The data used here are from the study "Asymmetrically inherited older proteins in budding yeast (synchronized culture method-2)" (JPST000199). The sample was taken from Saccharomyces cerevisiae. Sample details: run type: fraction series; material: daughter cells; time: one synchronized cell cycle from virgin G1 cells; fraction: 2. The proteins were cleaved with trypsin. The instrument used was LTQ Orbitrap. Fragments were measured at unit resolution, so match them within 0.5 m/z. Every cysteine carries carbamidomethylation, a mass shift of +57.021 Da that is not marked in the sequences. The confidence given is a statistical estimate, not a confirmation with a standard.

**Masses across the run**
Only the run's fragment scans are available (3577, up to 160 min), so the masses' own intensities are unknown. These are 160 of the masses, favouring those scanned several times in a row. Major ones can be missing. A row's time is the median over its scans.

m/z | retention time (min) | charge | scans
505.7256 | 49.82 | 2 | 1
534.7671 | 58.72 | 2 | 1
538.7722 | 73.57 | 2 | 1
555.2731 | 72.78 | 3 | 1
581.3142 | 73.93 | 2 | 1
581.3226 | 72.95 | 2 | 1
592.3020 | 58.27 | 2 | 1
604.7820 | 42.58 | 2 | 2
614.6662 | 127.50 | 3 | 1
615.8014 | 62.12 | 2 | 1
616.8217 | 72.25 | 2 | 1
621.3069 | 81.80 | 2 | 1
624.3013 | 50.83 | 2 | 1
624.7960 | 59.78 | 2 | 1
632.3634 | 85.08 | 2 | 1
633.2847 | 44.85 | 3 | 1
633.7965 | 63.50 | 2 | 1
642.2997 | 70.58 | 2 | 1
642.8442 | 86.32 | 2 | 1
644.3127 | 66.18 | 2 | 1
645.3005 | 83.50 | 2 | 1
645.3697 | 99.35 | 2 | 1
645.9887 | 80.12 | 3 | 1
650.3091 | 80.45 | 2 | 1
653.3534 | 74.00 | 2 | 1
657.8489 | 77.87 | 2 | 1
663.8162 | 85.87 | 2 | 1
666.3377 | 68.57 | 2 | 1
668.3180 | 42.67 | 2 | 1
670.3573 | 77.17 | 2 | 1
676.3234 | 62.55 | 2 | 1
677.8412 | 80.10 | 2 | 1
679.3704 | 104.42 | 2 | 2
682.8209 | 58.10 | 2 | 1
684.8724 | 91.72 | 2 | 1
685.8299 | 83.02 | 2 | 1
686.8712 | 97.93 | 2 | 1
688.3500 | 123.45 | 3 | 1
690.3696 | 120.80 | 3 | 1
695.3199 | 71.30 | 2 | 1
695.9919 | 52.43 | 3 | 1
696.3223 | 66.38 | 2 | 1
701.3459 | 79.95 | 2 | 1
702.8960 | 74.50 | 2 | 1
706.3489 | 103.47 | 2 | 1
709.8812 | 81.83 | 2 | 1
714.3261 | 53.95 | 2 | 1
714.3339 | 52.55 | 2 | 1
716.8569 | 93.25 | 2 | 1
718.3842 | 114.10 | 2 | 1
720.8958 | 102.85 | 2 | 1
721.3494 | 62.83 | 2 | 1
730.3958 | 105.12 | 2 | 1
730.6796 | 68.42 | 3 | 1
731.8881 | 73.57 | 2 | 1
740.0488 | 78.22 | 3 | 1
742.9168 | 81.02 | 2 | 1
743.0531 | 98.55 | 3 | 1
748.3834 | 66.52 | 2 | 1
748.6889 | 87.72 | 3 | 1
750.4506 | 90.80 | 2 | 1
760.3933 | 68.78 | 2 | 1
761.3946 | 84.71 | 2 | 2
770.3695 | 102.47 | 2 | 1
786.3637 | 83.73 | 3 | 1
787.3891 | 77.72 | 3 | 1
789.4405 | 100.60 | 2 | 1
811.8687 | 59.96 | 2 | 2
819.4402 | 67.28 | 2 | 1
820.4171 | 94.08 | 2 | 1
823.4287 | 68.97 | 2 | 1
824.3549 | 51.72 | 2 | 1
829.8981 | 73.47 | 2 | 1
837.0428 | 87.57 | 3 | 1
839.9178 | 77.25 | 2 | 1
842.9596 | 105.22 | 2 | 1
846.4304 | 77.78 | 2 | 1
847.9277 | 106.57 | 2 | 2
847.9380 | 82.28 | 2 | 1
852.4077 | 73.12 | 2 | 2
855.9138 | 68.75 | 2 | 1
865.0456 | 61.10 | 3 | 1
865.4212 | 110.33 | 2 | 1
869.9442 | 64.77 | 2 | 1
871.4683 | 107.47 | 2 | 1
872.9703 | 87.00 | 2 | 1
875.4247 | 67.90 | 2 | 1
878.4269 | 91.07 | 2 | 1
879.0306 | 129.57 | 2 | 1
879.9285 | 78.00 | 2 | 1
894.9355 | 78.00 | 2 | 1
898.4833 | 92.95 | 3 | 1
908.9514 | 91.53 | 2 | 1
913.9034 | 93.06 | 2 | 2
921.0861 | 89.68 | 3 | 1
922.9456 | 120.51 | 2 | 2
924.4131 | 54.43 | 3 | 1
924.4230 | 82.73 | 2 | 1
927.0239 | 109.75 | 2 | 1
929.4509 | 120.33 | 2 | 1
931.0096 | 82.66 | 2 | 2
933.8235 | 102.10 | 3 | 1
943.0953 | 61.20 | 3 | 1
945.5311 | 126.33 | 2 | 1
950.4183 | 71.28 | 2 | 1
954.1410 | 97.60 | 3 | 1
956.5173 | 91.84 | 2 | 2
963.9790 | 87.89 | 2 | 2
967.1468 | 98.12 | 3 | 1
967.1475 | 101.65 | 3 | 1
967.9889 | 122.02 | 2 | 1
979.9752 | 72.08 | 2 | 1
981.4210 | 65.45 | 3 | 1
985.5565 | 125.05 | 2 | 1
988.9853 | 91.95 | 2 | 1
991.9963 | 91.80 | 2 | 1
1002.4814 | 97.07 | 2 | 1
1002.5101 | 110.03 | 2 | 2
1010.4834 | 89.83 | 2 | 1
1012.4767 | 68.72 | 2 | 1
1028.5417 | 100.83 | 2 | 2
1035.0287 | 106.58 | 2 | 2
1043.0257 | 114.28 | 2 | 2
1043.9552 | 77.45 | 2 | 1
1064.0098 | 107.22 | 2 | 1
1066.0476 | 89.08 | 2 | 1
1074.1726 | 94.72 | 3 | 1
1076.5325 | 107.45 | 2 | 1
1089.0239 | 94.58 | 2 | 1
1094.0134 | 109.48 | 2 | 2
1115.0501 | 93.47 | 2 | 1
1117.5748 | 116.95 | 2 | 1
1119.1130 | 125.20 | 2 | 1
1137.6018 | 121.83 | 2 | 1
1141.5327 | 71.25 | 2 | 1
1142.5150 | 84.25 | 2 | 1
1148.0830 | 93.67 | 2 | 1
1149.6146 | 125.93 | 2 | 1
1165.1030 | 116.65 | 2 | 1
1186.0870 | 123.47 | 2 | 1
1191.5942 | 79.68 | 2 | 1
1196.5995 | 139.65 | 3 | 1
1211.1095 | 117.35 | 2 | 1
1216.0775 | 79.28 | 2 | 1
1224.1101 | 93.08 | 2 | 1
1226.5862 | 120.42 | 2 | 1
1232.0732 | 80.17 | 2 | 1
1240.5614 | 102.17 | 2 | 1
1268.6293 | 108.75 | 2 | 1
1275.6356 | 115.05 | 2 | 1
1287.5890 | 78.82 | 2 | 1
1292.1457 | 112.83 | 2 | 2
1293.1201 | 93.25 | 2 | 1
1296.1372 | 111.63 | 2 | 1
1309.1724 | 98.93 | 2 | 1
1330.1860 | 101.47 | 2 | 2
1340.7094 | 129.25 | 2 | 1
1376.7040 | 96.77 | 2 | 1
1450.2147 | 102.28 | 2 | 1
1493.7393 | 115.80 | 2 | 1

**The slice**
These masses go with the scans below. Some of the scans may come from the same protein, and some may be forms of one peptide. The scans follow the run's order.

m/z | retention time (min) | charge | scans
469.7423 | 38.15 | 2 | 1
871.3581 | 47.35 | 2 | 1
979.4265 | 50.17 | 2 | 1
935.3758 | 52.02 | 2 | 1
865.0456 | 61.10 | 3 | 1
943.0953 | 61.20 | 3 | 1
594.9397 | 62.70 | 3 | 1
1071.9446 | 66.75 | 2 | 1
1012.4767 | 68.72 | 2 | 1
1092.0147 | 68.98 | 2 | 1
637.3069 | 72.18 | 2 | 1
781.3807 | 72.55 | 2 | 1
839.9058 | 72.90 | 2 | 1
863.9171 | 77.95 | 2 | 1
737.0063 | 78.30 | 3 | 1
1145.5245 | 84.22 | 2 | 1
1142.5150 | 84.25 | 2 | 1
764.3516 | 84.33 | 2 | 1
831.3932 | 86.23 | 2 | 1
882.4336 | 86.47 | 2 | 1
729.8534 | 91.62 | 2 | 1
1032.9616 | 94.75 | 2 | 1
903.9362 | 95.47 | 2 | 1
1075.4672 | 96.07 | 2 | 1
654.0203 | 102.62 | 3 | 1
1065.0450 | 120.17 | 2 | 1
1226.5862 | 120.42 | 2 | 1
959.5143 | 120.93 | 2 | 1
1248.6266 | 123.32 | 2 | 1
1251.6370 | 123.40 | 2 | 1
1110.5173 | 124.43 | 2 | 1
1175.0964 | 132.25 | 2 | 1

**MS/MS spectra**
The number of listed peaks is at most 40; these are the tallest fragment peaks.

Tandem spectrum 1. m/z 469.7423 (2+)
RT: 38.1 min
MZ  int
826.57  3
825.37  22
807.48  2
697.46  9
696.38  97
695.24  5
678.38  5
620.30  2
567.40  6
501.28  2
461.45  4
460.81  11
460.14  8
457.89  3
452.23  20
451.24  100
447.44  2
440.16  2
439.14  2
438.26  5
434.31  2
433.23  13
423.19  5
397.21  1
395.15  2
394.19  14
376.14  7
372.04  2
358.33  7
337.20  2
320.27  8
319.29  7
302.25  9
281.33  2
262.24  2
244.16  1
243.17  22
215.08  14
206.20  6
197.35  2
Peak assignments:
696.38 y6
825.37 y7 +E
243.17 b2 +LE
358.33 b3 +D
678.38 y6-H2O
215.08 a2
460.81 p-H2O 2+
697.46 y6 iso1
826.57 y7 iso1
Suggested sequence: LEDEGFPK(+4)
Match confidence: 0.99
From: DNA polymerase zeta catalytic subunit (REV3, P14284)

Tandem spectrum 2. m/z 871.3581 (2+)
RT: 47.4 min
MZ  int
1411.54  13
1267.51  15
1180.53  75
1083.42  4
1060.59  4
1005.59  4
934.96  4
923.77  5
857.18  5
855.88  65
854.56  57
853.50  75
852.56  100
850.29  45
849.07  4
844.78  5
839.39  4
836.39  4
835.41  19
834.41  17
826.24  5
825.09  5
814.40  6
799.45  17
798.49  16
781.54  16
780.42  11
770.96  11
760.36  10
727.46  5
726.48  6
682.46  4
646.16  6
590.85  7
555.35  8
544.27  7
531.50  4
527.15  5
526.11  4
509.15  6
Peak assignments:
646.16 y5
760.36 y6 +N
1083.42 y8 +CY
1180.53 y9 +P
590.85 y9 2+
1267.51 y10 +S
1411.54 y12 +GS
770.96 y13 2+ +E
814.40 y14 2+ +S
544.27 b6-H2O
Suggested sequence: NSEGSSPCYNDDQIR
Match confidence: 0.99
From: Activator of SKN7 protein 10 (ASK10, P48361)

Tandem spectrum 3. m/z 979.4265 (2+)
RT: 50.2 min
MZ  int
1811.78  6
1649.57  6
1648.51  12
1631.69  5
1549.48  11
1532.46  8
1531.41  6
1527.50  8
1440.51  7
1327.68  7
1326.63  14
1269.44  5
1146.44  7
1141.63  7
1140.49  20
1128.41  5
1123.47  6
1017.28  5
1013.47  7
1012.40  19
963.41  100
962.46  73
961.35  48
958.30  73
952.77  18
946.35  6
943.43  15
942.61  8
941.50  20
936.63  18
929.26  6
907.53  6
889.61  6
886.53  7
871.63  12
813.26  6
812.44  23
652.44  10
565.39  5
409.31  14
Peak assignments:
409.31 y3 +VYK
565.39 y5 +GV
652.44 y6 +S
812.44 y7 +C
941.50 y8 +E
1012.40 y9 +A
1140.49 y10 +Q
1269.44 y11 +E
1326.63 y12 +G
1440.51 y13 +N
1527.50 y14 +S
886.53 y16 2+ +ED
946.35 b9
1017.28 b10 +A
1146.44 b11 +E
1549.48 b15
1648.51 b16 +V
1811.78 b17 +Y
1123.47 y10-NH3
929.26 b9-NH3
1128.41 b11-H2O
1531.41 b15-H2O
1532.46 b15-NH3
1631.69 b16-NH3
813.26 y7 iso1
942.61 y8 iso1
1013.47 y9 iso1
1141.63 y10 iso1
1327.68 y12 iso1
1649.57 b16 iso1
Suggested sequence: VSEDSNGEQAECSGVVYK
Match confidence: 0.99
From: DNA polymerase alpha-associated DNA helicase A (HCS1, P34243)

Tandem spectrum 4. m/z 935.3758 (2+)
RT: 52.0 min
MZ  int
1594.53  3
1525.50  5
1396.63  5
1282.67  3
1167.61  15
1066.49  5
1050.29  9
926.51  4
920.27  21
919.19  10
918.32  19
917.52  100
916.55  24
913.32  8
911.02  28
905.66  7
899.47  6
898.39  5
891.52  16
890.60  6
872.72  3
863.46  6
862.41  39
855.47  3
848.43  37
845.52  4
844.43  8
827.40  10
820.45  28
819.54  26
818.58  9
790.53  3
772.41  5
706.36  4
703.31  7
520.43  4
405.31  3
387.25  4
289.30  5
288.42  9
Peak assignments:
405.31 y3 +EEK
520.43 y4 +D
706.36 y5 +W
820.45 y6 +N
1066.49 y8 +MD
1167.61 y9 +T
1282.67 y10 +D
1396.63 y11 +N
1525.50 y12 +E
827.40 y13 2+ +K
703.31 b6
1050.29 b9 +TMD
1594.53 b13
862.41 b14 2+ +E
387.25 y3-H2O
818.58 y13-H2O 2+
917.52 b8-H2O
926.51 p-H2O 2+
918.32 b8-H2O iso1
Suggested sequence: SEKENDTMDNWDEEK
Match confidence: 0.99
From: Translation machinery-associated protein 46 (TMA46, Q12000)

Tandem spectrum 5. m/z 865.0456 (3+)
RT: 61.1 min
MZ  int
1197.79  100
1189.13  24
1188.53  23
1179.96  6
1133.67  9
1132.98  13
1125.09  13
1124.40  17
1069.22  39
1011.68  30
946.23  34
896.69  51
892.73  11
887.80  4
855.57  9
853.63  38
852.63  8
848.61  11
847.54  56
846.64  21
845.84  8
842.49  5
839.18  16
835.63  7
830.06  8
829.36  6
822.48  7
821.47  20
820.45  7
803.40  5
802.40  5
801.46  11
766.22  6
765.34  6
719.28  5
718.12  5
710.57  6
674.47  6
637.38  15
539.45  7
Peak assignments:
719.28 y6
820.45 y7 +T
539.45 y9 2+ +KE
710.57 y12 2+ +NEV
839.18 y14 2+ +EQ
896.69 y15 2+ +D
946.23 y16 2+ +V
1011.68 y17 2+ +M
1069.22 y18 2+ +D
1132.98 y19 2+ +Q
1197.79 y20 2+ +E
765.34 y13-H2O 2+
830.06 y14-H2O 2+
1188.53 y20-H2O 2+
Suggested sequence: AQEQDMVDEQNEVKETEAENEK
Match confidence: 0.99
From: Ino eighty subunit 1 (IES1, P43579)

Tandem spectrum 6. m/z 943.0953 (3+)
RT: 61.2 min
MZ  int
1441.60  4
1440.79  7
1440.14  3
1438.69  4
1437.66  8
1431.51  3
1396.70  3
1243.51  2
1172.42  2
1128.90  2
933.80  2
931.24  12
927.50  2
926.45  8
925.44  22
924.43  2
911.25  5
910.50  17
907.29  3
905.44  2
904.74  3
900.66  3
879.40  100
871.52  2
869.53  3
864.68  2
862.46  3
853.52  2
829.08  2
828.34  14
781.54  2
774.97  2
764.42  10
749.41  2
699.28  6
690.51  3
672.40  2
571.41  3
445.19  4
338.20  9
Peak assignments:
571.41 y5
672.40 y6 +T
1396.70 y13
699.28 y13 2+
828.34 y16 2+ +AST
1243.51 b12
1431.51 b14 +ST
Suggested sequence: MSPNEQNGSVQASTPDPEQSATPETPK
Match confidence: 0.60
From: Probable lipase MIL1 (MIL1, P43564), if the peptide is right

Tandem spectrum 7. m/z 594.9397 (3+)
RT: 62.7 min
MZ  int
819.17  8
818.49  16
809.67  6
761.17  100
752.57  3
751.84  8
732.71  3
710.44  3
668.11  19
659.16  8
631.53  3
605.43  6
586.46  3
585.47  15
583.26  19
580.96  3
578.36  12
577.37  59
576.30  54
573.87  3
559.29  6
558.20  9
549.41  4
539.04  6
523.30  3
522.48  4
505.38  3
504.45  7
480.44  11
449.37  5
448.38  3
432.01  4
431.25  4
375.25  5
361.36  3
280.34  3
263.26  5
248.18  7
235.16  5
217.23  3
Peak assignments:
504.45 y4
605.43 y5 +T
539.04 y9 2+
668.11 y11 2+ +EE
732.71 y12 2+ +E
761.17 y13 2+ +G
818.49 y14 2+ +D
263.26 b2 +FD
449.37 b4 +GE
480.44 y8-H2O 2+
431.25 b4-H2O
235.16 a2
505.38 y4 iso1
Suggested sequence: FDGEEEVDKETEVTR
Match confidence: 0.99
From: SAGA complex subunit SGF29 (SGF29, P25554)

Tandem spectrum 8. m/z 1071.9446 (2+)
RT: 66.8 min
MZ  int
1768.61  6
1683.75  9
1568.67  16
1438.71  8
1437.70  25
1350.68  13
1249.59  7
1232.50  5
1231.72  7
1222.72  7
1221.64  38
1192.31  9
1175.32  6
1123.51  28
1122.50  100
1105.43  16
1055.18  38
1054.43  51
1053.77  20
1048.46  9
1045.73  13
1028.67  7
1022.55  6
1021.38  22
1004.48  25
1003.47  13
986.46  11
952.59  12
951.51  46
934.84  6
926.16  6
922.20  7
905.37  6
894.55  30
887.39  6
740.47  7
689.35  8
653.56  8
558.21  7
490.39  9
Peak assignments:
490.39 y4
653.56 y5 +Y
740.47 y6 +S
894.55 y8 +PG
951.51 y9 +G
1122.50 y11 +GN
1221.64 y12 +V
1350.68 y13 +E
1437.70 y14 +S
1568.67 y15 +M
1683.75 y16 +D
934.84 y18 2+ +GQ
922.20 b8
1021.38 b9 +V
1249.59 b12 +GNG
1768.61 b17
1048.46 y10-NH3
926.16 y18-H2O 2+
558.21 b5-NH3
689.35 b6-NH3
905.37 b8-NH3
1003.47 b9-H2O
1004.48 b9-NH3
1175.32 b11-NH3
952.59 y9 iso1
1022.55 b9 iso1
1123.51 y11 iso1
1222.72 y12 iso1
1438.71 y14 iso1
Suggested sequence: CNGQDMSEVGNGPGSYDISR
Match confidence: 0.99
From: Iron transporter FTH1 (FTH1, P38310)

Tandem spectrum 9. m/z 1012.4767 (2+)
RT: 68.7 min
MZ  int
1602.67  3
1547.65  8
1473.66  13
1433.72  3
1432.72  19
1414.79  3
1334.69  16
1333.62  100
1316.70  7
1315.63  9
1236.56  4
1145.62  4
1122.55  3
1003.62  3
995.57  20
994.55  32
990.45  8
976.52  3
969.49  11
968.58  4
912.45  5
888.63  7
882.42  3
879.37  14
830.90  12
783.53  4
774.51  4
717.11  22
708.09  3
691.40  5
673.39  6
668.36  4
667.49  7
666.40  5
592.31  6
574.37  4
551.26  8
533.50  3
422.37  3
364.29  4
Peak assignments:
422.37 y4
551.26 y5 +E
666.40 y6 +D
879.37 y8 +NV
994.55 y9 +D
1122.55 y10 +K
1236.56 y11 +N
1333.62 y12 +P
667.49 y12 2+
1432.72 y13 +V
717.11 y13 2+
1547.65 y14 +D
774.51 y14 2+
830.90 y15 2+ +I
888.63 y16 2+ +D
364.29 b3 +TFD
592.31 b5 +ID
691.40 b6 +V
1145.62 b10
1473.66 b13 +NVD
1602.67 b14 +E
976.52 y9-H2O
1315.63 y12-H2O
1414.79 y13-H2O
574.37 b5-H2O
673.39 b6-H2O
1003.62 p-H2O 2+
995.57 y9 iso1
1334.69 y12 iso1
1433.72 y13 iso1
Suggested sequence: TFDIDVPNKDNVDETSSK
Match confidence: 0.99
From: Uncharacterized protein YFR016C (YFR016C, P43597)

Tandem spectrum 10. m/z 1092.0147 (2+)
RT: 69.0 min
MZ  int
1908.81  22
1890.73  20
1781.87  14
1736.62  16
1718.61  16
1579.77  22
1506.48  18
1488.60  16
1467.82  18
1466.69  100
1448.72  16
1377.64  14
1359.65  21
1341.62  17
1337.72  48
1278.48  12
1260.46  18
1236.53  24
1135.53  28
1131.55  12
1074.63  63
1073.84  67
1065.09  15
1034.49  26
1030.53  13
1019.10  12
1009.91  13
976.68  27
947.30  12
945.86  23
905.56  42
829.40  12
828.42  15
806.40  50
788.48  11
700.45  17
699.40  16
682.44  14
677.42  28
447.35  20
Peak assignments:
447.35 y4
677.42 y6 +TE
806.40 y7 +E
905.56 y8 +V
1034.49 y9 +E
1135.53 y10 +T
1236.53 y11 +T
1337.72 y12 +T
1466.69 y13 +E
1579.77 y14 +I
1781.87 y16 +TT
947.30 b9
1278.48 b12 +TTE
1377.64 b13 +V
1506.48 b14 +E
1736.62 b16 +TE
1908.81 b18 +TA
1019.10 b19 2+ +K
788.48 y7-H2O
1448.72 y13-H2O
699.40 b7-H2O
700.45 b7-NH3
828.42 b8-H2O
1030.53 b10-H2O
1131.55 b11-H2O
1260.46 b12-H2O
1359.65 b13-H2O
1488.60 b14-H2O
1718.61 b16-H2O
1890.73 b18-H2O
1467.82 y13 iso1
Suggested sequence: GNTETTIETTTEVETETAKQ
Match confidence: 0.99
From: Uncharacterized protein YPR063C (YPR063C, Q12160)

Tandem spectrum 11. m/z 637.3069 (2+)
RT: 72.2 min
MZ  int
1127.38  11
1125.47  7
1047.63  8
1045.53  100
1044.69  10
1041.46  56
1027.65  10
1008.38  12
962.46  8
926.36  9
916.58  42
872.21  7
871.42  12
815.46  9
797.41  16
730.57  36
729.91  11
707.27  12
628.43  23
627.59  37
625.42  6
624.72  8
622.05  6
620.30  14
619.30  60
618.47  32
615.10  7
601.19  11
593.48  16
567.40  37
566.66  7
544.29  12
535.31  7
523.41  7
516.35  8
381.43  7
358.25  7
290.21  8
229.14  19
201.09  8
Peak assignments:
381.43 y3 +DLK(+6)
567.40 y5 +GE
730.57 y6 +Y
916.58 y7 +W
1045.53 y8 +E
523.41 y8 2+
229.14 b2 +VE
358.25 b3 +E
544.29 b4 +W
707.27 b5 +Y
1008.38 b8 +GED
1027.65 y8-H2O
201.09 a2
516.35 a4
Suggested sequence: VEEWYGEDLK(+6)
Match confidence: 0.99
From: D-arabinono-1,4-lactone oxidase (ALO1, P54783)

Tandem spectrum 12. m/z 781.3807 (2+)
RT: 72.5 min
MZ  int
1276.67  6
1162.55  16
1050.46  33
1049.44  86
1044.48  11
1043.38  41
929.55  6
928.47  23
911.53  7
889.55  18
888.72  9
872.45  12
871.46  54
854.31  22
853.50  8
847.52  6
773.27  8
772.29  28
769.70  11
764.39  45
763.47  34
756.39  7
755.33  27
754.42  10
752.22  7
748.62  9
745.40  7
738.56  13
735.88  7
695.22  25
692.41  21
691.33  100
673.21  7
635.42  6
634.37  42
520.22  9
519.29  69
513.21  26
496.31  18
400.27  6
Peak assignments:
519.29 y5
634.37 y6 +D
691.33 y7 +G
889.55 y9 +VV
1049.44 y10 +C
1162.55 y11 +I
1276.67 y12 +N
695.22 y13 2+ +I
400.27 b4
513.21 b5 +I
871.46 b8 +CVV
928.47 b9 +G
1043.38 b10 +D
496.31 b5-NH3
754.42 b7-H2O
755.33 b7-NH3
853.50 b8-H2O
854.31 b8-NH3
911.53 b9-NH3
520.22 y5 iso1
635.42 y6 iso1
692.41 y7 iso1
756.39 b7-NH3 iso1
872.45 b8 iso1
929.55 b9 iso1
1044.48 b10 iso1
1050.46 y10 iso1
Suggested sequence: GDINICVVGDPSTSK
Match confidence: 0.99
From: DNA replication licensing factor MCM6 (MCM6, P53091)

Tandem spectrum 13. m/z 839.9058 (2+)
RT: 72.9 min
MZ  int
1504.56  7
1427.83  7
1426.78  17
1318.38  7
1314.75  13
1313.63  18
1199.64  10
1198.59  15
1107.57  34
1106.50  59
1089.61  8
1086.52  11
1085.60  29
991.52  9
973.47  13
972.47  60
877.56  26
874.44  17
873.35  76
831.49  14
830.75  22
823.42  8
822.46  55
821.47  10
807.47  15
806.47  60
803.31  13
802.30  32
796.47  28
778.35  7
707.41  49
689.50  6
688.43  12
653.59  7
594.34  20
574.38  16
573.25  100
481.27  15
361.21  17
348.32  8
Peak assignments:
361.21 y3 +ADR
573.25 y5 +PD
688.43 y6 +D
802.30 y7 +N
873.35 y8 +A
972.47 y9 +V
1085.60 y10 +L
1198.59 y11 +L
1313.63 y12 +D
1426.78 y13 +I
481.27 b4
594.34 b5 +L
707.41 b6 +L
806.47 b7 +V
877.56 b8 +A
991.52 b9 +N
1106.50 b10 +D
1504.56 b14
348.32 b3-H2O
1089.61 b10-NH3
778.35 a7
830.75 p-H2O 2+
574.38 y5 iso1
803.31 y7 iso1
807.47 b7 iso1
874.44 y8 iso1
973.47 y9 iso1
1086.52 y10 iso1
1107.57 b10 iso1
1199.64 y11 iso1
1314.75 y12 iso1
1427.83 y13 iso1
Suggested sequence: HDIDLLVANDPDADR
Match confidence: 0.99
From: Phosphoribomutase (PRM15, Q03262)

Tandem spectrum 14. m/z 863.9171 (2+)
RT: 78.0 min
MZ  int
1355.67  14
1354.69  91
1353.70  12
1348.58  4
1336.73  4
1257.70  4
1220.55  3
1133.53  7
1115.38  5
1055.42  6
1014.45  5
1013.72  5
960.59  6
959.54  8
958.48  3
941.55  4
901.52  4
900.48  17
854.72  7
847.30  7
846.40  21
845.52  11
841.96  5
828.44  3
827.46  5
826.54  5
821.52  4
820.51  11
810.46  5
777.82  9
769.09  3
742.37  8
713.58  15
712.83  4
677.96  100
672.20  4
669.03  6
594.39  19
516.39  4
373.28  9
Peak assignments:
713.58 y6
826.54 y7 +I
941.55 y8 +D
1055.42 y9 +N
1257.70 y11 +SD
1354.69 y12 +P
677.96 y12 2+
742.37 y13 2+ +E
777.82 y14 2+ +A
373.28 b4
672.20 b7 +PSD
1014.45 b10 +NDI
1336.73 y12-H2O
1355.67 y12 iso1
Suggested sequence: ATAEPSDNDILSQMTK(+6)
Match confidence: 0.99
From: Apurinic-apyrimidinic endonuclease 1 (APN1, P22936)

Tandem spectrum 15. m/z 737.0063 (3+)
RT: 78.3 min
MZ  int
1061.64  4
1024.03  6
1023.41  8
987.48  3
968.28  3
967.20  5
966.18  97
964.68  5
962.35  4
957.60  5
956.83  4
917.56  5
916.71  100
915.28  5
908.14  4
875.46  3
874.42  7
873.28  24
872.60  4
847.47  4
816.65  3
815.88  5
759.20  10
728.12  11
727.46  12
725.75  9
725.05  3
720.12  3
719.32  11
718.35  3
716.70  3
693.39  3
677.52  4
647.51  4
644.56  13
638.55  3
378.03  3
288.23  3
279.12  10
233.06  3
Peak assignments:
647.51 y5
847.47 y7 +SI
962.35 y8 +D
1061.64 y9 +V
677.52 y11 2+ +EY
759.20 y12 2+ +Y
815.88 y13 2+ +N
873.28 y14 2+ +N
916.71 y15 2+ +S
966.18 y16 2+ +V
644.56 y16 3+
1023.41 y17 2+ +D
279.12 b2 +YD
378.03 b3 +V
693.39 b6 +SNN
725.75 b12 2+
964.68 b16 2+
Suggested sequence: YDVSNNYEYVDSIDLHEK(+6)
Match confidence: 0.99
From: Eukaryotic translation initiation factor 3 subunit I (TIF34, P40217)

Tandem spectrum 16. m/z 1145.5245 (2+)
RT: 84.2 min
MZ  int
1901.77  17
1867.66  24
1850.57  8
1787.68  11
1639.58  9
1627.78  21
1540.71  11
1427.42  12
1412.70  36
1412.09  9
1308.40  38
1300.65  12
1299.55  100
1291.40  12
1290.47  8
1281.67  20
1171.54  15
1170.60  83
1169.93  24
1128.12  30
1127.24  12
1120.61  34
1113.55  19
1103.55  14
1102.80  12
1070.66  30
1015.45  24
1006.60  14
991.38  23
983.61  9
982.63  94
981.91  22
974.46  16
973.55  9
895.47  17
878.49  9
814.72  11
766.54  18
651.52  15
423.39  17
Peak assignments:
423.39 y3 +ELR(+6)
651.52 y5 +DI
766.54 y6 +D
895.47 y7 +E
982.63 y8 +S
1113.55 y9 +M
1170.60 y10 +G
1299.55 y11 +E
1412.70 y12 +I
1540.71 y13 +Q
1627.78 y14 +S
814.72 y14 2+
1787.68 y15 +C
1901.77 y16 +N
1015.45 y17 2+ +Q
878.49 b7
991.38 b8 +I
1120.61 b9 +E
1308.40 b11 +GM
1639.58 b14 +SED
1867.66 b16 +DI
1281.67 y11-H2O
1006.60 y17-H2O 2+
973.55 b8-H2O
974.46 b8-NH3
1103.55 b9-NH3
1290.47 b11-H2O
983.61 y8 iso1
1171.54 y10 iso1
1300.65 y11 iso1
Suggested sequence: FIQNCSQIEGMSEDDIELR(+6)
Match confidence: 0.99
From: Importin subunit beta-4 (KAP123, P40069)

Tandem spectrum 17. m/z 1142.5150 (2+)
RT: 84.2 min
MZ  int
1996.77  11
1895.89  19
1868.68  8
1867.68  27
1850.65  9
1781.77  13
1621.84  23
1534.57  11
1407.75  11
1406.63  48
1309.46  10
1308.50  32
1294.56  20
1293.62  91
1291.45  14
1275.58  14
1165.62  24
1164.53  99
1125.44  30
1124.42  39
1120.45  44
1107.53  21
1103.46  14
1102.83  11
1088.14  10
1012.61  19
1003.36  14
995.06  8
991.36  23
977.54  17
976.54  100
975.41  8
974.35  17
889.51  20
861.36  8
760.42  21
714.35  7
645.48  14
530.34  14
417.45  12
Relative to scan 16, this peptide measures about 6.02 Da lighter. Recurring here: scan 16's b8, b9, b11 and b16. Shifted by that mass: that scan's y3 to 417.45, y5 to 645.48, y6 to 760.42, y7 to 889.51, y8 to 976.54.
Peak assignments:
417.45 y3 +ELR
530.34 y4 +I
645.48 y5 +D
760.42 y6 +D
889.51 y7 +E
976.54 y8 +S
1107.53 y9 +M
1164.53 y10 +G
1293.62 y11 +E
1406.63 y12 +I
1534.57 y13 +Q
1621.84 y14 +S
1781.77 y15 +C
1895.89 y16 +N
1012.61 y17 2+ +Q
991.36 b8
1120.45 b9 +E
1308.50 b11 +GM
1867.68 b16
1996.77 b17 +E
1275.58 y11-H2O
861.36 b7-NH3
974.35 b8-NH3
1103.46 b9-NH3
1291.45 b11-NH3
1850.65 b16-NH3
975.41 b8-NH3 iso1
977.54 y8 iso1
1165.62 y10 iso1
1294.56 y11 iso1
1309.46 b11 iso1
1407.75 y12 iso1
1868.68 b16 iso1
Suggested sequence: FIQNCSQIEGMSEDDIELR
Match confidence: 0.99
From: Importin subunit beta-4 (KAP123, P40069)

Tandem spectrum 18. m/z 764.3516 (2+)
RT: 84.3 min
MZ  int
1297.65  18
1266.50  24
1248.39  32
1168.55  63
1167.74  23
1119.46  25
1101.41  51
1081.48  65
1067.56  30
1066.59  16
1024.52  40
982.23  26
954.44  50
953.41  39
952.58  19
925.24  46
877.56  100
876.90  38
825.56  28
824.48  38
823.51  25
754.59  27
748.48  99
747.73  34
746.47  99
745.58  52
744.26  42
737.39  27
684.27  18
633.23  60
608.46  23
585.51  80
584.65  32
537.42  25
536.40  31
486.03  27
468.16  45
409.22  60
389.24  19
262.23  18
Peak assignments:
585.51 y5
748.48 y6 +Y
877.56 y7 +E
1024.52 y8 +F
1081.48 y9 +G
1168.55 y10 +S
1297.65 y11 +E
486.03 b5-H2O
633.23 b6-H2O
982.23 b9-H2O
Suggested sequence: ETESGFEYGLFDK(+6)
Match confidence: 0.99
From: Acetyl-CoA carboxylase (ACC1, Q00955)

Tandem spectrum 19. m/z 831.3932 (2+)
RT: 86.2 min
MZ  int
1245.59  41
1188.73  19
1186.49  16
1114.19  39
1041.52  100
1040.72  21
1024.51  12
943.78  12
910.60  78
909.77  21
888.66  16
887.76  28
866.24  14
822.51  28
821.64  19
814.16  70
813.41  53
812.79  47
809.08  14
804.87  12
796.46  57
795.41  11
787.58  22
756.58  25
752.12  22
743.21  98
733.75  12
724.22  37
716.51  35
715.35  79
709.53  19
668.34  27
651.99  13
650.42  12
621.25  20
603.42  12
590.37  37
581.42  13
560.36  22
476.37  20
Peak assignments:
709.53 y6
796.46 y7 +S
910.60 y8 +N
1041.52 y9 +M
1188.73 y10 +F
1245.59 y11 +G
621.25 b6
866.24 b8 +MN
1024.51 y9-NH3
822.51 p-H2O 2+
Suggested sequence: VDSDGFMNSLNSIEK(+6)
Match confidence: 0.99
From: Acyl-protein thioesterase 1 (YLR118C, Q12354)

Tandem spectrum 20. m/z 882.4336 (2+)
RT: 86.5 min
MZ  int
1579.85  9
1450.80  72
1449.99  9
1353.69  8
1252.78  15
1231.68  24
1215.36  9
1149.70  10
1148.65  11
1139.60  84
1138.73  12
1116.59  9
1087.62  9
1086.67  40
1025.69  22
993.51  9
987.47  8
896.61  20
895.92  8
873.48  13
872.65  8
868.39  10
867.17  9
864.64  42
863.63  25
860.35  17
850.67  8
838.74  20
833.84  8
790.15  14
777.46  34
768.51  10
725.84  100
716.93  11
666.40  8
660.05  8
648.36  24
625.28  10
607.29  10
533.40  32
Peak assignments:
896.61 y7
1025.69 y8 +E
1139.60 y9 +N
1252.78 y10 +I
1450.80 y12 +PT
725.84 y12 2+
1579.85 y13 +E
625.28 b6
868.39 b8 +NE
716.93 y12-H2O 2+
607.29 b6-H2O
873.48 p-H2O 2+
Suggested sequence: SPEPTINELEDQMVR(+6)
Match confidence: 0.99
From: Protein SIP5 (SIP5, P40210)

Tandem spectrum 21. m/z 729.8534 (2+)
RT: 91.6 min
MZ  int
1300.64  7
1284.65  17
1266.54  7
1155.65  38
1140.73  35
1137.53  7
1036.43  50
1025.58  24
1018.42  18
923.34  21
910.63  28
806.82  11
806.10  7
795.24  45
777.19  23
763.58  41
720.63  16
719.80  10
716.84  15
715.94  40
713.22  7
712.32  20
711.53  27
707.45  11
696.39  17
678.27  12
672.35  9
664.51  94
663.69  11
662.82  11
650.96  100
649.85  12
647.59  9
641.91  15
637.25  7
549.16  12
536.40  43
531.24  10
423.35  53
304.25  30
Peak assignments:
423.35 y3 +LER(+6)
536.40 y4 +I
664.51 y5 +Q
763.58 y6 +V
910.63 y7 +F
1025.58 y8 +D
1140.73 y9 +D
1300.64 y10 +C
650.96 y10 2+
549.16 b5
696.39 b6 +F
795.24 b7 +V
923.34 b8 +Q
1036.43 b9 +I
647.59 y5-NH3
641.91 y10-H2O 2+
531.24 b5-H2O
678.27 b6-H2O
777.19 b7-H2O
1018.42 b9-H2O
Suggested sequence: SACDDFVQILER(+6)
Match confidence: 0.99
From: Deoxyribonuclease Tat-D (YBL055C, P34220)

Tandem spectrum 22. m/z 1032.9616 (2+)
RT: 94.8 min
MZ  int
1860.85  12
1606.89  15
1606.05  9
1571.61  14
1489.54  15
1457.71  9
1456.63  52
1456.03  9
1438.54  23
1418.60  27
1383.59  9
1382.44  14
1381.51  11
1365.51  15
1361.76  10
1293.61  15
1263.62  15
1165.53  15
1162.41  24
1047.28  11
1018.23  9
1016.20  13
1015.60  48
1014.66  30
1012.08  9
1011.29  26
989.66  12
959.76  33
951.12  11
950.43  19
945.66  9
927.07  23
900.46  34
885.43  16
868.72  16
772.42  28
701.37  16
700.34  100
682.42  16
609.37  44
Peak assignments:
609.37 y5
772.42 y6 +Y
1293.61 b10
1456.63 b11 +Y
959.76 b15 2+ or y15-H2O 2+
1457.71 b11 iso1
Suggested sequence: ENFYELTDFK(+6)YPSNYE
Match confidence: 0.65
From: Delta-1-pyrroline-5-carboxylate dehydrogenase, mitochondrial (PUT2, P07275), if the peptide is right

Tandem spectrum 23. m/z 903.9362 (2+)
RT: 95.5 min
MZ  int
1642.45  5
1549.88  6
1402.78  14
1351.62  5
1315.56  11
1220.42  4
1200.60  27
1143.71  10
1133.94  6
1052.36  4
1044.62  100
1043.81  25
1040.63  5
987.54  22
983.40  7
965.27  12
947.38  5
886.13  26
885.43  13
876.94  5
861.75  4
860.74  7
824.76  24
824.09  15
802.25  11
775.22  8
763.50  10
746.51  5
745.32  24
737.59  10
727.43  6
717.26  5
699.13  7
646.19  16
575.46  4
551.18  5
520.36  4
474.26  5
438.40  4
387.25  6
Peak assignments:
438.40 y4
551.18 y5 +I
737.59 y6 +W
824.76 y7 +S
987.54 y8 +Y
1044.62 y9 +G
1143.71 y10 +V
1200.60 y11 +G
1315.56 y12 +D
1402.78 y13 +S
1549.88 y14 +F
763.50 b7
983.40 b9 +GY
387.25 b3-H2O
474.26 b4-H2O
646.19 b6-H2O
745.32 b7-H2O
802.25 b8-H2O
1052.36 b10-H2O
1351.62 b12-H2O
Suggested sequence: EQFSDGVGYSWIDGLK(+6)
Match confidence: 0.99
From: Asparagine synthetase [glutamine-hydrolyzing] 1 (ASN1, P49089)

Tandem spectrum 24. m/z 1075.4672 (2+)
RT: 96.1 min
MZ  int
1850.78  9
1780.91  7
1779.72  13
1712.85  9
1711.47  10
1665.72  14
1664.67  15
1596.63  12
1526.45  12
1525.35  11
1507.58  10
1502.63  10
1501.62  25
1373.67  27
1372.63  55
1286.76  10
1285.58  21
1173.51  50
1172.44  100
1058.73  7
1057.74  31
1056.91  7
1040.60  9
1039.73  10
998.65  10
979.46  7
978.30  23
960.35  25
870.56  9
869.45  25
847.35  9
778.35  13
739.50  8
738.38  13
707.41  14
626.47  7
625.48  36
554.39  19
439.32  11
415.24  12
Peak assignments:
439.32 y3 +YEK
554.39 y4 +D
625.48 y5 +A
738.38 y6 +I
869.45 y7 +M
998.65 y8 +E
1172.44 y10 +SS
1285.58 y11 +I
1372.63 y12 +S
1501.62 y13 +E
1664.67 y14 +Y
1779.72 y15 +D
1850.78 y16 +A
778.35 b7
978.30 b9 +SI
1596.63 b15
1711.47 b16 +D
847.35 b8-H2O
960.35 b9-H2O
1507.58 b14-H2O
626.47 y5 iso1
739.50 y6 iso1
870.56 y7 iso1
979.46 b9 iso1
1173.51 y10 iso1
1286.76 y11 iso1
1373.67 y12 iso1
1502.63 y13 iso1
1665.72 y14 iso1
1780.91 y15 iso1
Suggested sequence: APMADYESISSEMIADYEK
Match confidence: 0.99
From: Uncharacterized isomerase YHI9 (YHI9, P38765)

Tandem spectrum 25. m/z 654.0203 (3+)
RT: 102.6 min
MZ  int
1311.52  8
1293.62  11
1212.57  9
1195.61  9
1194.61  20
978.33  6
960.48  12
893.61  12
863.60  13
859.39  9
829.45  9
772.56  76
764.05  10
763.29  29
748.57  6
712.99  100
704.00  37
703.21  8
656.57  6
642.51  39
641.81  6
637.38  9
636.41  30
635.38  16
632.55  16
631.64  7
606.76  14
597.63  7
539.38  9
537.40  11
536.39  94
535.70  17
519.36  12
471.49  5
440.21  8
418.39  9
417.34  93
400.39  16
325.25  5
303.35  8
Peak assignments:
536.39 y4
325.25 y5 2+ +I
748.57 y6 +V
863.60 y7 +D
859.39 y14 2+
1212.57 b10
606.76 b10 2+
1311.52 b11 +V
656.57 b11 2+
712.99 b12 2+ +I
519.36 y4-NH3
631.64 y5-H2O
632.55 y5-NH3
1194.61 b10-H2O
1293.62 b11-H2O
704.00 b12-H2O 2+
537.40 y4 iso1
1195.61 b10-H2O iso1
Suggested sequence: EIDYK(+6)DDVLDVILNQR(+6)
Match confidence: 0.80
From: DNA replication licensing factor MCM7 (MCM7, P38132), if the peptide is right

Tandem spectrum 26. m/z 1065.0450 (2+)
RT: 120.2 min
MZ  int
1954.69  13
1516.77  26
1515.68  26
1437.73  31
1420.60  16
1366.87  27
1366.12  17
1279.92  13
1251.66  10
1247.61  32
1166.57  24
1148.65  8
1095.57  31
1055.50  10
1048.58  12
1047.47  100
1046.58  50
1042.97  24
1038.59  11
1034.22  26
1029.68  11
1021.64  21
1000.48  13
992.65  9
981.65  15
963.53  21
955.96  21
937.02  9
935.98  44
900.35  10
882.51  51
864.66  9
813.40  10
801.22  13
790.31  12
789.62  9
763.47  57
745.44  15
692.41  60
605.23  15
Peak assignments:
882.51 y8
981.65 y9 +V
1095.57 y10 +N
1166.57 y11 +A
1279.92 y12 +I
955.96 y17 2+
963.53 b8
1148.65 b10 +AN
1247.61 b11 +V
Suggested sequence: FAPIYEEIANVLASDESVR(+6)
Match confidence: 0.90
From: Protein disulfide-isomerase EUG1 (EUG1, P32474)

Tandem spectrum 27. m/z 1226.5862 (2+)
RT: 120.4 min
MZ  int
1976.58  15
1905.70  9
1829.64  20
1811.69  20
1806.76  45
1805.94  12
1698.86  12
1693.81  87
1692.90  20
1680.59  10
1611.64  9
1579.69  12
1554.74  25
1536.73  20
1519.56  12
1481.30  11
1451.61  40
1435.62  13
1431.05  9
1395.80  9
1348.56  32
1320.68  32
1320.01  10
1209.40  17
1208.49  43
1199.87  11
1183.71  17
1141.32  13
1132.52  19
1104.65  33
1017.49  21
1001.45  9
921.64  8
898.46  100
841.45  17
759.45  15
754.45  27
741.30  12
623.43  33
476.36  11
Peak assignments:
1017.49 y9
1104.65 y10 +S
1320.68 y12 +TD
1451.61 y13 +M
1579.69 y14 +Q
1693.81 y15 +N
1806.76 y16 +I
1905.70 y17 +V
759.45 b8
1001.45 b10 +NQ
1132.52 b11 +M
1348.56 b13 +TD
1435.62 b14 +S
1692.90 b17 +LGS
741.30 b8-H2O
1805.94 b18-H2O
Suggested sequence: AVSDSSVINQMTDSLGSMFTDIK(+6)
Match confidence: 0.90
From: Protein transport protein SFT1 (SFT1, P43682)

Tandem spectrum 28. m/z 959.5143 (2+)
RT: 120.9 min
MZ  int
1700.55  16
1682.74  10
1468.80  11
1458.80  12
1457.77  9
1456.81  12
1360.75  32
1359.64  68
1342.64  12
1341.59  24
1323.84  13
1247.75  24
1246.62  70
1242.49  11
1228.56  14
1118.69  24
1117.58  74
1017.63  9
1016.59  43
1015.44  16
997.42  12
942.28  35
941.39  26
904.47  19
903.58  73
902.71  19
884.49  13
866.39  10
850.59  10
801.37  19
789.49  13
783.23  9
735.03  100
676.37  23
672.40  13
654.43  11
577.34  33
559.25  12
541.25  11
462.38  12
Peak assignments:
462.38 y4
577.34 y5 +D
676.37 y6 +V
789.49 y7 +L
903.58 y8 +N
1016.59 y9 +L
1117.58 y10 +T
1246.62 y11 +E
1359.64 y12 +L
1458.80 y13 +V
559.25 b6
672.40 b7 +L
801.37 b8 +E
1015.44 b10 +TL
1242.49 b12 +NL
1341.59 b13 +V
1456.81 b14 +D
1228.56 y11-H2O
850.59 y16-H2O 2+
541.25 b6-H2O
654.43 b7-H2O
783.23 b8-H2O
884.49 b9-H2O
997.42 b10-H2O
1323.84 b13-H2O
1682.74 b16-H2O
904.47 y8 iso1
1017.63 y9 iso1
1118.69 y10 iso1
1247.75 y11 iso1
1342.64 b13 iso1
1360.75 y12 iso1
1457.77 b14 iso1
Suggested sequence: ISSGDVLETLNLVDMIAK
Match confidence: 0.99
From: Homocitrate dehydratase, mitochondrial (ACO2, P39533)

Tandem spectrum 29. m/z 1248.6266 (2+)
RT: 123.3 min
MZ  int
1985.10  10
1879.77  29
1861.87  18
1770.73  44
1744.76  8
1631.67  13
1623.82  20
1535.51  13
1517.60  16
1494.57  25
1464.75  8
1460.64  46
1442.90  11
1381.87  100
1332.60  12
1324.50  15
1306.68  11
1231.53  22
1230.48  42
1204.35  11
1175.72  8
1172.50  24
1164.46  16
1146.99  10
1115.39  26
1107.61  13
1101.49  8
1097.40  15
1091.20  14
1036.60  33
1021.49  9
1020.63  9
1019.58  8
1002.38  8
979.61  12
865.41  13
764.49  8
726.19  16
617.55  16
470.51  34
Peak assignments:
470.51 y4
617.55 y5 +F
764.49 y6 +F
865.41 y7 +T
979.61 y8 +N
1036.60 y9 +G
1107.61 y10 +A
1164.46 y11 +G
1324.50 y12 +C
1381.87 y13 +G
1494.57 y14 +I
1623.82 y15 +E
1770.73 y16 +F
1985.10 y18 +TI
1091.20 y20 2+ +PV
726.19 b7
1002.38 b9 +FE
1115.39 b10 +I
1172.50 b11 +G
1332.60 b12 +C
1460.64 b14 +GA
1517.60 b15 +G
1631.67 b16 +N
1879.77 b18 +TF
1175.72 b22 2+
1019.58 y9-NH3
1306.68 y12-H2O
1097.40 b10-H2O
1861.87 b18-H2O
Suggested sequence: DAEPVTIFEIGCGAGNTFFPILK
Match confidence: 0.99
From: tRNA(Thr) (cytosine(32)-N(3))-methyltransferase (ABP140, Q08641)

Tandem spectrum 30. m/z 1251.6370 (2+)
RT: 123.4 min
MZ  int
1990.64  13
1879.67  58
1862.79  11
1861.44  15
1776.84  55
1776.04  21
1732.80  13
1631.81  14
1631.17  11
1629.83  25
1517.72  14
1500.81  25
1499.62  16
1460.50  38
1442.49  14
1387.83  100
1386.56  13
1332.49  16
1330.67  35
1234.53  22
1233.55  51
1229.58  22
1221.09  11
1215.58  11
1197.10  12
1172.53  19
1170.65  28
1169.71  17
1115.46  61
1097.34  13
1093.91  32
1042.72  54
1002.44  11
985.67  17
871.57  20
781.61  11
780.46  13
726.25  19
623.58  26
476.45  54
Relative to scan 29, the neutral mass is about 6.02 Da heavier. The peaks in common include scan 29's b9, b10, b11, b12, b14, b15, b16 and b18. Shifted by that mass: that scan's y4 to 476.45, y5 to 623.58, y7 to 871.57, y8 to 985.67, y9 to 1042.72.
Peak assignments:
476.45 y4
623.58 y5 +F
871.57 y7 +TF
985.67 y8 +N
1042.72 y9 +G
1170.65 y11 +GA
1330.67 y12 +C
1387.83 y13 +G
1500.81 y14 +I
1629.83 y15 +E
1776.84 y16 +F
1093.91 y20 2+
726.25 b7
1002.44 b9 +FE
1115.46 b10 +I
1172.53 b11 +G
1332.49 b12 +C
1460.50 b14 +GA
1517.72 b15 +G
1631.81 b16 +N
1732.80 b17 +T
1879.67 b18 +F
1442.49 b14-H2O
1499.62 b15-H2O
1862.79 b18-NH3
Suggested sequence: DAEPVTIFEIGCGAGNTFFPILK(+6)
Match confidence: 0.99
From: tRNA(Thr) (cytosine(32)-N(3))-methyltransferase (ABP140, Q08641)

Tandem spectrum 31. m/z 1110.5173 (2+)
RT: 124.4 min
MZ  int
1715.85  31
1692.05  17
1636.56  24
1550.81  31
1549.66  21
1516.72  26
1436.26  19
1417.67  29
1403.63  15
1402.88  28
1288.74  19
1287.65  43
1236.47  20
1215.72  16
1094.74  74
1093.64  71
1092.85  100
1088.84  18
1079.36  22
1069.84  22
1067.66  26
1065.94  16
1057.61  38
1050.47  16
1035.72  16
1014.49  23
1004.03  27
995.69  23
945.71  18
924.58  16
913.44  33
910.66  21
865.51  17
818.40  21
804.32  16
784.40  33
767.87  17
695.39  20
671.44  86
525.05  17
Peak assignments:
671.44 y5
784.40 y6 +L
913.44 y7 +E
1014.49 y8 +T
1287.65 y10 +CI
1402.88 y11 +D
1715.85 y14 +AEI
1004.03 y16 2+ +YQ
818.40 b7
1549.66 b13
1636.56 b14 +S
1288.74 y10 iso1
Suggested sequence: NVYQAEIDCITELSDFFR
Match confidence: 0.99
From: Delta-1-pyrroline-5-carboxylate dehydrogenase, mitochondrial (PUT2, P07275)

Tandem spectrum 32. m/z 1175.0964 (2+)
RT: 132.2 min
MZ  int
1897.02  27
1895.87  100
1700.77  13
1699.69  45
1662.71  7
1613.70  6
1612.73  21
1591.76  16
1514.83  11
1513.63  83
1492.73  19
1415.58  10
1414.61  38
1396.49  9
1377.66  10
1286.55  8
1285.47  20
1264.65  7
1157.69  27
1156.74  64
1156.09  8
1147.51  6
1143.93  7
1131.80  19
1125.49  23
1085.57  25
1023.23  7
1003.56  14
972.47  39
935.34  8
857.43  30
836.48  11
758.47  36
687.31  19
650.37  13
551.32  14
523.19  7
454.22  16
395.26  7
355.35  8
Peak assignments:
395.26 y3 +TFK
687.31 y5 +YE
758.47 y6 +A
857.43 y7 +V
972.47 y8 +D
1085.57 y9 +I
1156.74 y10 +A
1285.47 y11 +E
1414.61 y12 +E
1513.63 y13 +V
1612.73 y14 +V
1699.69 y15 +S
1895.87 y17 +PV
1125.49 y20 2+ +PEQ
454.22 b4
551.32 b5 +P
650.37 b6 +V
836.48 b8 +SV
935.34 b9 +V
1264.65 b12 +EEA
1377.66 b13 +I
1492.73 b14 +D
1591.76 b15 +V
1662.71 b16 +A
1003.56 y18-H2O 2+
523.19 a5
1157.69 y10 iso1
1286.55 y11 iso1
1415.58 y12 iso1
1613.70 y14 iso1
1700.77 y15 iso1
1897.02 y17 iso1
Suggested sequence: VPEQPVSVVEEAIDVAYETFK
Match confidence: 0.99
From: Succinate-semialdehyde dehydrogenase [NADP(+)] (UGA2, P38067)

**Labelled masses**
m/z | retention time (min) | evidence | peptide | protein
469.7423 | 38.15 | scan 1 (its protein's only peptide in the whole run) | LEDEGFPK(+4) | REV3 (rests on one peptide)
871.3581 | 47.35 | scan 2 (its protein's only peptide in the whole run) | NSEGSSPCYNDDQIR | ASK10 (rests on one peptide)
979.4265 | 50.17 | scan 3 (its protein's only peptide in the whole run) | VSEDSNGEQAECSGVVYK | HCS1 (rests on one peptide)
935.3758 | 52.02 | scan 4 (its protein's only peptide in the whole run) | SEKENDTMDNWDEEK | TMA46 (rests on one peptide)
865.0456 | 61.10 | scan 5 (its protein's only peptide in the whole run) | AQEQDMVDEQNEVKETEAENEK | IES1 (rests on one peptide)
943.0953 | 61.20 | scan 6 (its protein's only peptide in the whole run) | MSPNEQNGSVQASTPDPEQSATPETPK (uncertain) | MIL1, if the peptide is right (rests on one peptide)
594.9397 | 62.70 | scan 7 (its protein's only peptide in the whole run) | FDGEEEVDKETEVTR | SGF29 (rests on one peptide)
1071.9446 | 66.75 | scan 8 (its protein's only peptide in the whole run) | CNGQDMSEVGNGPGSYDISR | FTH1 (rests on one peptide)
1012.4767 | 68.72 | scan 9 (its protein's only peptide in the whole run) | TFDIDVPNKDNVDETSSK | YFR016C (rests on one peptide)
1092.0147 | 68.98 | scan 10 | GNTETTIETTTEVETETAKQ | YPR063C
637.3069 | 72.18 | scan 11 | VEEWYGEDLK(+6) | ALO1
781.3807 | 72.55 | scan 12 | GDINICVVGDPSTSK | MCM6
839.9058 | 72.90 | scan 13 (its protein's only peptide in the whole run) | HDIDLLVANDPDADR | PRM15 (rests on one peptide)
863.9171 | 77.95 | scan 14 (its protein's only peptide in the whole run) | ATAEPSDNDILSQMTK(+6) | APN1 (rests on one peptide)
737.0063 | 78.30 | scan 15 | YDVSNNYEYVDSIDLHEK(+6) | TIF34
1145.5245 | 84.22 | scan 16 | FIQNCSQIEGMSEDDIELR(+6) | KAP123
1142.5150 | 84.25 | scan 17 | FIQNCSQIEGMSEDDIELR | KAP123
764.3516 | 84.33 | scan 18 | ETESGFEYGLFDK(+6) | ACC1
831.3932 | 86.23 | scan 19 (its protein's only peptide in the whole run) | VDSDGFMNSLNSIEK(+6) | YLR118C (rests on one peptide)
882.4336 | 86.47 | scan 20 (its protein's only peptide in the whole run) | SPEPTINELEDQMVR(+6) | SIP5 (rests on one peptide)
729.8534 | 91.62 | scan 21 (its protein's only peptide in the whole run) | SACDDFVQILER(+6) | YBL055C (rests on one peptide)
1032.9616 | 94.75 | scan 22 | ENFYELTDFK(+6)YPSNYE (uncertain) | PUT2, if the peptide is right
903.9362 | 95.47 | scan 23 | EQFSDGVGYSWIDGLK(+6) | ASN1
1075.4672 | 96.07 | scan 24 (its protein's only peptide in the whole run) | APMADYESISSEMIADYEK | YHI9 (rests on one peptide)
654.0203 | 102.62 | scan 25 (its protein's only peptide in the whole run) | EIDYK(+6)DDVLDVILNQR(+6) (uncertain) | MCM7, if the peptide is right (rests on one peptide)
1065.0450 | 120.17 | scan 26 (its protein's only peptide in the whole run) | FAPIYEEIANVLASDESVR(+6) | EUG1 (rests on one peptide)
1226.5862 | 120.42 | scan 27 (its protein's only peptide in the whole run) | AVSDSSVINQMTDSLGSMFTDIK(+6) | SFT1 (rests on one peptide)
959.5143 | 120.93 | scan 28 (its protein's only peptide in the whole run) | ISSGDVLETLNLVDMIAK | ACO2 (rests on one peptide)
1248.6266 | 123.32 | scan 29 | DAEPVTIFEIGCGAGNTFFPILK | ABP140
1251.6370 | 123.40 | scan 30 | DAEPVTIFEIGCGAGNTFFPILK(+6) | ABP140
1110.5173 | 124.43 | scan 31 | NVYQAEIDCITELSDFFR | PUT2
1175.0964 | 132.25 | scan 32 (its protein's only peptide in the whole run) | VPEQPVSVVEEAIDVAYETFK | UGA2 (rests on one peptide)